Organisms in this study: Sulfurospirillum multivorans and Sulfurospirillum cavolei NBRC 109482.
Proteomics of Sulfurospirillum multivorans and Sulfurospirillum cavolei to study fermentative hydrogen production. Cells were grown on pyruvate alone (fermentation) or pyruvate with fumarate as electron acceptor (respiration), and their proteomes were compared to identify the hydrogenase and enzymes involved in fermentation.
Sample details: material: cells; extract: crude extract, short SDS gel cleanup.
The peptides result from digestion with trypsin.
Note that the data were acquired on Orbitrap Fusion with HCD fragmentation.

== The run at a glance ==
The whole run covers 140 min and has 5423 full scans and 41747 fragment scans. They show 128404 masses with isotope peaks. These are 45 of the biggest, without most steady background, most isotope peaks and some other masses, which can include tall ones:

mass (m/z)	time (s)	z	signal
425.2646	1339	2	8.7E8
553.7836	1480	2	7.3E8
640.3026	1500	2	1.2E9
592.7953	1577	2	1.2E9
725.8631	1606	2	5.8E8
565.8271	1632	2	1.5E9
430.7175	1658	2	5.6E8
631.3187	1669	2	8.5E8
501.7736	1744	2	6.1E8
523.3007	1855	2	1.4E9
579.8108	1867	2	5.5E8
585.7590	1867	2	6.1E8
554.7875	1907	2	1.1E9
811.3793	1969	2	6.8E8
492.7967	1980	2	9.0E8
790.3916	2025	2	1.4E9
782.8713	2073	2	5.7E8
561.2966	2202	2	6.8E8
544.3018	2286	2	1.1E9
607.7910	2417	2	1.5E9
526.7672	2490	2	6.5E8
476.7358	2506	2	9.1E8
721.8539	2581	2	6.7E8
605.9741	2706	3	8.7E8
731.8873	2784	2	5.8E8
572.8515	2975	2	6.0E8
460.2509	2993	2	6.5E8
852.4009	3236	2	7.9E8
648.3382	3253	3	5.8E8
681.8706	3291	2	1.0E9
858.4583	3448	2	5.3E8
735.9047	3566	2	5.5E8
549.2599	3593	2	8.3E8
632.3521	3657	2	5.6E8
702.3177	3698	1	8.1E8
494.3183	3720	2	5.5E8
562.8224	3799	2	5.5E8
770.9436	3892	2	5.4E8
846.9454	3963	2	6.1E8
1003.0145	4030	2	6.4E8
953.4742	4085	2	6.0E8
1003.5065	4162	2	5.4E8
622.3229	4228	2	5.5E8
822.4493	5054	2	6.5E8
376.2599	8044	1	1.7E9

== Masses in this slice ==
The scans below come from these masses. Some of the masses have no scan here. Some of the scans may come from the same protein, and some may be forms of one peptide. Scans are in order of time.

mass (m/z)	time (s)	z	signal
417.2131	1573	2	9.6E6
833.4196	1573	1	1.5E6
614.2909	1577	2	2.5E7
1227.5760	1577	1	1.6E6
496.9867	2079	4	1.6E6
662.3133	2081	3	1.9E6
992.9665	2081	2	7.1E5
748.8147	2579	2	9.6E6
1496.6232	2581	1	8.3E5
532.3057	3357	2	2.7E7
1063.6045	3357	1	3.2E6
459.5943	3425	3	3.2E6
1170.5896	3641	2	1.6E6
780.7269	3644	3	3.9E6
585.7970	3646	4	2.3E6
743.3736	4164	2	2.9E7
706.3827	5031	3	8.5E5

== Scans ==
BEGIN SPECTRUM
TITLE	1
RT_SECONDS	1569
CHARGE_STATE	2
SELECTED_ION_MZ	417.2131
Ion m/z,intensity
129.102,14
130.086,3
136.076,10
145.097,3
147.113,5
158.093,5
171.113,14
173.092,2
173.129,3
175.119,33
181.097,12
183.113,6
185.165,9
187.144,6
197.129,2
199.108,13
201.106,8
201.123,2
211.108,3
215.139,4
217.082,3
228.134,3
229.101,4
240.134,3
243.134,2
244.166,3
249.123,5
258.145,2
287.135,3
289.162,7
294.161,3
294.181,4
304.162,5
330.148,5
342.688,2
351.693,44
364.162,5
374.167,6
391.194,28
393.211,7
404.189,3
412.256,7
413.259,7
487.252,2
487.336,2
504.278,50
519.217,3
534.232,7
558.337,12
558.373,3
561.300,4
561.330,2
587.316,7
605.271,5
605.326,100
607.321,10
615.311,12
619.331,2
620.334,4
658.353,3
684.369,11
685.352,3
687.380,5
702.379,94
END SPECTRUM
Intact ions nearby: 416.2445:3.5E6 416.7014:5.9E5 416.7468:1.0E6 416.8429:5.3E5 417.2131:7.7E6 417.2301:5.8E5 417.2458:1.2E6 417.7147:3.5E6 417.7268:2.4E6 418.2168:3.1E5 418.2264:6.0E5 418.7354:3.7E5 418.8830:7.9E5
Ion assignments: 158.09 y1-NH3+, 171.11 internal PT-CO, 173.13 internal LS-CO, 175.12 y1+, 181.10 internal PT-H2O, 183.11 internal LS-H2O, 187.14 internal TL-CO, 197.13 internal TL-H2O, 199.11 internal PT, 201.11 a2+, 201.12 internal LS, 215.14 internal TL, 217.08 internal SE, 229.10 b2+, 287.14 y2-NH3+, 294.16 y5-H2O++, 304.16 y2+, 330.15 b3+, 342.69 y6-H2O++, 351.69 y6++, 374.17 y3-NH3+, 391.19 y3+, 487.25 y4-NH3+, 504.28 y4+, 587.32 y5-H2O+, 605.33 y5+, 684.37 y6-H2O+, 685.35 y6-NH3+, 702.38 y6+
Call: MPTLSER [99%]

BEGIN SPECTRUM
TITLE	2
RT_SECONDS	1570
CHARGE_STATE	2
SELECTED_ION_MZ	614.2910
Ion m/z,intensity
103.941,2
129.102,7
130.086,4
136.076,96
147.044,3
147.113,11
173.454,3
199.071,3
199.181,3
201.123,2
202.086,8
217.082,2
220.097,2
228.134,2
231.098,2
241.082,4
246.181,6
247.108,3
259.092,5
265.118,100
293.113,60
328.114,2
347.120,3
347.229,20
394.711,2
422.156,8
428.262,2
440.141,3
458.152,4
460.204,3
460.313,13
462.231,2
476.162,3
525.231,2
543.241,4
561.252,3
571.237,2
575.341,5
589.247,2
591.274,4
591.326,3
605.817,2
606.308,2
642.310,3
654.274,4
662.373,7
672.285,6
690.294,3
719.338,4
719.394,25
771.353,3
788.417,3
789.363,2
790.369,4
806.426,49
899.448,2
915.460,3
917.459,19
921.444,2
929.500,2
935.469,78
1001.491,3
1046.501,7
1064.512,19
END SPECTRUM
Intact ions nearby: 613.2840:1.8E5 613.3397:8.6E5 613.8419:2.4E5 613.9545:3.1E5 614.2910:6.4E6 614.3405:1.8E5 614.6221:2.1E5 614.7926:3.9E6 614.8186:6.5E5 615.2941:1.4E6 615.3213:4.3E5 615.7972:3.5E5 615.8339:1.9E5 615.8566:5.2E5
Ion assignments: 129.10 y1-H2O+, 130.09 y1-NH3+, 136.08 imm. Y, 147.11 y1+, 199.07 internal ES-H2O, 201.12 internal TV, 217.08 internal ES, 231.10 internal EE-CO, 241.08 internal EE-H2O, 246.18 y2+, 259.09 internal EE, 265.12 a2+, 293.11 b2+, 347.12 internal SGSD, 347.23 y3+, 394.71 y8-H2O++, 422.16 b3+, 460.31 y4+, 575.34 y5+, 662.37 y6+, 719.39 y7+, 788.42 y8-H2O+, 806.43 y8+, 917.46 y9-H2O+, 935.47 y9+, 1046.50 y10-H2O+, 1064.51 y10+
Call: YEESGSDITVK [99%]

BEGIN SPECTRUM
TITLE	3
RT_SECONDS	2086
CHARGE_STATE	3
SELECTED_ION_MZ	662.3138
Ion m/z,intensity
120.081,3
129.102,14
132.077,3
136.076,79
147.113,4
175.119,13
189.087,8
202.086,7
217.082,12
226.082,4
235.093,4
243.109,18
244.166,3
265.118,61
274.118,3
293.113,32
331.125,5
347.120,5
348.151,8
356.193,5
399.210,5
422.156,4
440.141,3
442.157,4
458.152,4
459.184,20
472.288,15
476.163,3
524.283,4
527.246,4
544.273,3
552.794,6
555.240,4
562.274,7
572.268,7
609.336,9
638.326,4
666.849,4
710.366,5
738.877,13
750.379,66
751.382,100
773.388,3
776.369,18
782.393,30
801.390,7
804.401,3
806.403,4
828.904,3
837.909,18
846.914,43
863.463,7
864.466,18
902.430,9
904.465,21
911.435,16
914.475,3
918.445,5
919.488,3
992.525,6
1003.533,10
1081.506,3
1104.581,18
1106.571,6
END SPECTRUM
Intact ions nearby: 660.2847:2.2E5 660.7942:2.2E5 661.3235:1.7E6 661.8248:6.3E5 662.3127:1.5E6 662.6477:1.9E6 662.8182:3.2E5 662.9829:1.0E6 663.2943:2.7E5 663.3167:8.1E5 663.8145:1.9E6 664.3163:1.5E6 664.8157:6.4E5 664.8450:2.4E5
Against scan 2, the neutral mass is about 757.35 Da heavier. The peaks in common include scan 2's b2+ and b3+. Shifted by that mass: scan 2's y1+ to 904.47 (y7+ here), y2+ to 1003.53 (y8+ here), y3+ to 1104.58 (y9+ here).
Ion assignments: 136.08 imm. Y, 175.12 y1+, 265.12 a2+, 293.11 b2+, 347.12 internal SGSD, 399.21 y3+, 422.16 b3+, 552.79 y9++, 562.27 y4+, 609.34 y10++, 666.85 y11++, 710.37 y12++, 738.88 y13++, 773.39 y14-H2O++, 776.37 y6+, 782.39 y14++, 837.91 y15-H2O++, 846.91 y15++, 902.43 y16-H2O++, 904.47 y7+, 911.44 y16++, 1003.53 y8+, 1104.58 y9+
Call: YEESGSDITVKDVYSHR [99%]
Likely also present: SENQIPESVYR/2 at m/z 661.32, with 217.08 b2+, 331.13 b3+, 459.18 b4+, 524.28 y4+, 572.27 b5+, 750.38 y6+, 863.46 y7+

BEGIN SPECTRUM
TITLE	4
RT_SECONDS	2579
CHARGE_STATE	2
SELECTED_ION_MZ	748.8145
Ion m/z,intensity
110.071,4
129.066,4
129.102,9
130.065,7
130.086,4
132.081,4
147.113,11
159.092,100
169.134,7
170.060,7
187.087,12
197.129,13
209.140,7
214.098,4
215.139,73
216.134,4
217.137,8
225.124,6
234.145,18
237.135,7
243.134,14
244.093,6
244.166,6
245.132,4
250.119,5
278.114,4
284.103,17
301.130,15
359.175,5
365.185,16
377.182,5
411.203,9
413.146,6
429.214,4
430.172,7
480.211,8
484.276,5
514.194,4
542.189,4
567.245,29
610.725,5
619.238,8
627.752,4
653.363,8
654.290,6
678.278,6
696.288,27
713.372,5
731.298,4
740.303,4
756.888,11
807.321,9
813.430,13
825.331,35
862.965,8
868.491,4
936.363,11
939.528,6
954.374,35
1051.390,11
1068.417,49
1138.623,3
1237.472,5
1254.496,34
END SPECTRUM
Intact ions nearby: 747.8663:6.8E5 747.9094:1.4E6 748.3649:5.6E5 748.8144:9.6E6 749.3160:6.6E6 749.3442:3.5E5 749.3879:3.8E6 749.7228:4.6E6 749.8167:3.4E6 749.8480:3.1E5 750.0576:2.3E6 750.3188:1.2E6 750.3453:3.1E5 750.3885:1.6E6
Ion assignments: 129.10 y1-H2O+, 130.09 y1-NH3+, 147.11 y1+, 159.09 imm. W, 215.14 a2+, 216.13 y2-H2O+, 225.12 b2-H2O+, 234.15 y2+, 243.13 b2+, 244.09 internal NE, 301.13 internal WN, 365.19 y3+, 411.20 b3-H2O+, 429.21 b3+, 430.17 internal WNE, 480.21 y4+, 567.25 y5+, 619.24 y10-NH3++, 627.75 y10++, 654.29 b5-H2O+, 678.28 y6-H2O+, 696.29 y6+, 740.30 p-NH3++, 807.32 y7-H2O+, 825.33 y7+, 936.36 y8-H2O+, 954.37 y8+, 1051.39 y9-NH3+, 1068.42 y9+, 1237.47 y10-NH3+, 1254.50 y10+
Call: EIWNEEESDMSK [99%]

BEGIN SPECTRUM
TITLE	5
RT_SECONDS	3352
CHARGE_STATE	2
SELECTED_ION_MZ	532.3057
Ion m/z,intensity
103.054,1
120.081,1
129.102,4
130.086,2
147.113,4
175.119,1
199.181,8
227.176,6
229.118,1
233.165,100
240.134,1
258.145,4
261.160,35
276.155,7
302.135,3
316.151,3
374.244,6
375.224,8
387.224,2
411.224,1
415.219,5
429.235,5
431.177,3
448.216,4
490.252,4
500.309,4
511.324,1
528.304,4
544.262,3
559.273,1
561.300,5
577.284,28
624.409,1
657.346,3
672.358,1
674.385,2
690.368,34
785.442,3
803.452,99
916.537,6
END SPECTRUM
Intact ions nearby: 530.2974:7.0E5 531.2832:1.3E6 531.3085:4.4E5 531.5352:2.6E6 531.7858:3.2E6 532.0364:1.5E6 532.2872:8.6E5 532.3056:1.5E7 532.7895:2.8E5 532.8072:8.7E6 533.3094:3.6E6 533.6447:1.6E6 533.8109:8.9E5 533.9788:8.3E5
Ion assignments: 120.08 imm. F, 129.10 y1-H2O+, 130.09 y1-NH3+, 147.11 y1+, 199.18 internal IL-CO, 227.18 internal IL, 229.12 internal VE, 233.17 a2+, 258.15 y2-H2O+, 261.16 b2+, 276.16 y2+, 302.14 internal SDV, 316.15 internal LSD, 374.24 b3+, 375.22 y3+, 415.22 internal LSDV, 429.24 internal LLSD, 431.18 internal SDVE, 490.25 y4+, 559.27 y5-H2O+, 577.28 y5+, 672.36 y6-H2O+, 690.37 y6+, 785.44 y7-H2O+, 803.45 y7+, 916.54 y8+
Call: FILLSDVEK [99%]

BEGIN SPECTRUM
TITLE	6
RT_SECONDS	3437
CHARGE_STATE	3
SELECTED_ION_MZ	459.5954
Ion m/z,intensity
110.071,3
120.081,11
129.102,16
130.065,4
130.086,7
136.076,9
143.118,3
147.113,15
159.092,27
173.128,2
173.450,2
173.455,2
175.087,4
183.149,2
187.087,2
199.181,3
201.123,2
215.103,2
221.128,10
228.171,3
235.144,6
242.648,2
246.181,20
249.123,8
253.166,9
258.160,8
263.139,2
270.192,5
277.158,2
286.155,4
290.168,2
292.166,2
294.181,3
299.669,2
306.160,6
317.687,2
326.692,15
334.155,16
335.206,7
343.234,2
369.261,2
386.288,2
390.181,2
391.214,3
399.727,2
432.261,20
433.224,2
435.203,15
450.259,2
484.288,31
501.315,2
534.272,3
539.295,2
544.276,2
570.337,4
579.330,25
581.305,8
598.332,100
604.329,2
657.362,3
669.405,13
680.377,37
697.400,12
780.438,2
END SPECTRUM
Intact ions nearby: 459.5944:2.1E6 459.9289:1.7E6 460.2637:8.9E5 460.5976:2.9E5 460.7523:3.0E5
Ion assignments: 120.08 imm. F, 129.10 y1-H2O+, 130.09 y1-NH3+, 147.11 y1+, 159.09 imm. W, 173.13 internal VT-CO, 201.12 internal VT, 215.10 internal VD, 221.13 internal TF-CO, 228.17 y2-H2O+, 242.65 b4++, 246.18 y2+, 249.12 internal TF, 253.17 b2-NH3+, 258.16 internal WV-CO, 270.19 b2+, 286.16 internal WV, 290.17 y4++, 299.67 b5++, 306.16 internal FW-CO, 334.16 internal FW, 369.26 b3+, 391.21 b7-NH3++, 399.73 b7++, 432.26 y3+, 433.22 internal FWV, 435.20 internal TFW, 484.29 b4+, 534.27 internal VTFW, 570.34 a5+, 579.33 y4+, 581.31 b5-NH3+, 598.33 b5+, 669.41 a6+, 680.38 y5+, 697.40 b6+, 780.44 b7-H2O+
Call: LRVDNVTFWVK [99%]

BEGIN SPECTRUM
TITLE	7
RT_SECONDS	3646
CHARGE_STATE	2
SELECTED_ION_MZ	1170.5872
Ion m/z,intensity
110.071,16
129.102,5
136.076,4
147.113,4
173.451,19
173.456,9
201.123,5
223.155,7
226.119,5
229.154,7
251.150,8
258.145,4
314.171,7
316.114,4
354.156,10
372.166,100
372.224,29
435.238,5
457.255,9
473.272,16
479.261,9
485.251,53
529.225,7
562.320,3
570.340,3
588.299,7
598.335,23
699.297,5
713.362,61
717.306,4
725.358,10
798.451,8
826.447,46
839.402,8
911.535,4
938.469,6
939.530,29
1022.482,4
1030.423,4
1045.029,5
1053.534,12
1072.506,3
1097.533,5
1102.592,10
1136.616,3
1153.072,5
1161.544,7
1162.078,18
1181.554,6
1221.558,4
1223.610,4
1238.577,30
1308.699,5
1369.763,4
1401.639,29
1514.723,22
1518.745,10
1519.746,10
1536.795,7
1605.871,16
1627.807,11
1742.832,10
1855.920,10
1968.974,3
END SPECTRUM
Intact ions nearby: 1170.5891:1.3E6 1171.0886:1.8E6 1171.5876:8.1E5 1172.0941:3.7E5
Ion assignments: 110.07 imm. H, 129.10 y1-H2O+, 136.08 imm. Y, 147.11 y1+, 223.16 internal HI-CO, 226.12 internal PQ, 251.15 internal HI, 258.15 y2-NH3+, 354.16 b3-H2O+, 372.17 b3+, 372.22 y3+, 457.26 a4+, 473.27 y4+, 479.26 internal HILD, 485.25 b4+, 570.34 a5+, 588.30 y5+, 598.34 b5+, 713.36 b6+, 725.36 y6+, 798.45 a7+, 826.45 b7+, 839.40 y7+, 911.54 a8+, 938.47 y8+, 939.53 b8+, 1045.03 y18-NH3++, 1053.53 y18++, 1097.53 b19++, 1102.59 b9+, 1162.08 p-NH3++, 1181.55 y10+, 1221.56 y11-NH3+, 1238.58 y11+, 1401.64 y12+, 1514.72 y13+, 1627.81 y14+, 1742.83 y15+, 1855.92 y16+
Call: AYHILDIIYGNEVNHDTPQK [99%]

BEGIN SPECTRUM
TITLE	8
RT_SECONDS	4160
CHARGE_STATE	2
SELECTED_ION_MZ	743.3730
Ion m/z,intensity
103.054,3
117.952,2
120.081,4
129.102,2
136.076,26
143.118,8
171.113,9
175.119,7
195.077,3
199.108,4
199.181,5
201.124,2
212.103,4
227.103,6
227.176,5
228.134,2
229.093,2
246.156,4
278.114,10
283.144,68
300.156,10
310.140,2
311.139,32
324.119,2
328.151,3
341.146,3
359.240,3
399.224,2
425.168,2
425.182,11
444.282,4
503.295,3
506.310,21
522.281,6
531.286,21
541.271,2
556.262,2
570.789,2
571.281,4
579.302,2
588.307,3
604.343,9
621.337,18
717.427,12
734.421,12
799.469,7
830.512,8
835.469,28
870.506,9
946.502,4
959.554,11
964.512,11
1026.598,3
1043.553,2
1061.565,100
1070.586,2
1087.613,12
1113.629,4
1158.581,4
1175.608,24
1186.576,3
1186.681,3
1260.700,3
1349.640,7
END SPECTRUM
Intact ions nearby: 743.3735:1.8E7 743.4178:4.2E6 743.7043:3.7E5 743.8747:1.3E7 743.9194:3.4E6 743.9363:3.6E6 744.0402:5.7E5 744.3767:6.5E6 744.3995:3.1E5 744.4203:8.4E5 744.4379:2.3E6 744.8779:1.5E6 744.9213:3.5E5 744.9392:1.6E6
Ion assignments: 120.08 imm. F, 136.08 imm. Y, 175.12 y1+, 199.11 internal PE-CO, 212.10 internal NP, 227.10 internal PE, 246.16 y2+, 278.11 internal YN, 283.14 a2+, 310.14 internal PET-H2O, 311.14 b2+, 328.15 internal PET, 341.15 internal NPE, 359.24 y3+, 425.18 b3+, 506.31 y4+, 522.28 y9-H2O++, 531.29 y9++, 556.26 internal PETLD, 579.30 y10-H2O++, 588.31 y10++, 621.34 y5+, 734.42 y6+, 835.47 y7+, 946.50 y8-H2O+, 964.51 y8+, 1043.55 y9-H2O+, 1061.57 y9+, 1158.58 y10-NH3+, 1175.61 y10+
Call: FYNPETLDFLAR [99%]
Likely also present: GIEVQEIITTLNR/2 at m/z 743.42, with 171.11 b2+, 300.16 b3+, 399.22 b4+, 503.30 y4+, 604.34 y5+, 717.43 y6+, 830.51 y7+, 959.55 y8+, 1087.61 y9+, 1186.68 y10+

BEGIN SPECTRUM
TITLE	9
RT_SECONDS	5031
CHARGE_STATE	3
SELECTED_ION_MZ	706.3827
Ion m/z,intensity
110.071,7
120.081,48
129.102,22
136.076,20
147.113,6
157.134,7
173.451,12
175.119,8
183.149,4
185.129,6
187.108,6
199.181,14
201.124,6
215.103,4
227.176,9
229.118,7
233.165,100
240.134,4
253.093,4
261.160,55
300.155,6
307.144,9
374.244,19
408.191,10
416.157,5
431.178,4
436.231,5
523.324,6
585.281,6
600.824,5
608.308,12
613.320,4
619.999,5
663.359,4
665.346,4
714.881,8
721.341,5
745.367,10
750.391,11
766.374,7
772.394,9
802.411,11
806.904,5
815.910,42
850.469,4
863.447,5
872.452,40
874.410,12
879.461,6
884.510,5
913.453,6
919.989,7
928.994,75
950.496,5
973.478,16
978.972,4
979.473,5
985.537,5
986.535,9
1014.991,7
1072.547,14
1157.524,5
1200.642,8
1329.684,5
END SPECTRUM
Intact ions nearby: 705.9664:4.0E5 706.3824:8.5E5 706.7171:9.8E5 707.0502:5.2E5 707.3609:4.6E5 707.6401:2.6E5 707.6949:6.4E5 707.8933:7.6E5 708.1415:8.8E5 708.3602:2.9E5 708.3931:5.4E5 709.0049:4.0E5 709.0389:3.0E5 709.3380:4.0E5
Against scan 5, this peptide measures about 1053.53 Da heavier. Shared peaks include that scan's b2+, b3+ and y1+. Shifted by that mass: scan 5's y2+ to 1329.68 (y11+ here).
Ion assignments: 110.07 imm. H, 120.08 imm. F, 129.10 y1-H2O+, 147.11 y1+, 187.11 internal DV-CO, 199.18 internal IL-CO, 201.12 internal LS, 215.10 internal DV, 227.18 internal IL, 229.12 internal VE, 233.17 a2+, 261.16 b2+, 307.14 y2+, 374.24 b3+, 408.19 y3+, 431.18 internal SDVE, 600.82 y10++, 608.31 y5+, 665.35 y11++, 714.88 y12++, 745.37 y6+, 772.39 y13++, 806.90 y14-H2O++, 815.91 y14++, 863.45 y15-H2O++, 872.45 y15++, 874.41 y7+, 919.99 y16-H2O++, 928.99 y16++, 973.48 y8+, 985.54 y17++, 1072.55 y9+, 1200.64 y10+, 1329.68 y11+
Call: FILLSDVEKVVEHSLTC(cam)K [99%]

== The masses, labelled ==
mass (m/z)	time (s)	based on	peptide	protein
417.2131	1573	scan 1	MPTLSER	FeS oxidoreductase (A0AA86AM59)
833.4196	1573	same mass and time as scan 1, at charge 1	MPTLSER	FeS oxidoreductase (A0AA86AM59)
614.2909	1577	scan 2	YEESGSDITVK	FeS oxidoreductase (A0AA86AM59)
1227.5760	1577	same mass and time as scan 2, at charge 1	YEESGSDITVK	FeS oxidoreductase (A0AA86AM59)
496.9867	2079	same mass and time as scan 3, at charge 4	YEESGSDITVKDVYSHR	FeS oxidoreductase (A0AA86AM59)
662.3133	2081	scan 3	YEESGSDITVKDVYSHR	FeS oxidoreductase (A0AA86AM59)
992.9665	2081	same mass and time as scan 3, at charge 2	YEESGSDITVKDVYSHR	FeS oxidoreductase (A0AA86AM59)
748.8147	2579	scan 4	EIWNEEESDMSK	FeS oxidoreductase (A0AA86AM59)
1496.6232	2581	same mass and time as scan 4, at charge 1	EIWNEEESDMSK	FeS oxidoreductase (A0AA86AM59)
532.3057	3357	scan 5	FILLSDVEK	FeS oxidoreductase (A0AA86AM59)
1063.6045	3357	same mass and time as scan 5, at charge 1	FILLSDVEK	FeS oxidoreductase (A0AA86AM59)
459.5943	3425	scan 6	LRVDNVTFWVK	FeS oxidoreductase (A0AA86AM59)
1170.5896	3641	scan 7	AYHILDIIYGNEVNHDTPQK	FeS oxidoreductase (A0AA86AM59)
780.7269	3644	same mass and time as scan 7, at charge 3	AYHILDIIYGNEVNHDTPQK	FeS oxidoreductase (A0AA86AM59)
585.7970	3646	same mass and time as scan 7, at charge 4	AYHILDIIYGNEVNHDTPQK	FeS oxidoreductase (A0AA86AM59)
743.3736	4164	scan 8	FYNPETLDFLAR	FeS oxidoreductase (A0AA86AM59)
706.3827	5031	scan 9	FILLSDVEKVVEHSLTC(cam)K	FeS oxidoreductase (A0AA86AM59)

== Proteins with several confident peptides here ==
- Scans 1, 2, 3, 4, 5, 6, 7, 8 and 9: 9 peptides of FeS oxidoreductase (SMUL_2100, A0AA86AM59). These scans cover residues 651-677, 691-702, 722-739 and 742-781 of its 787 residues.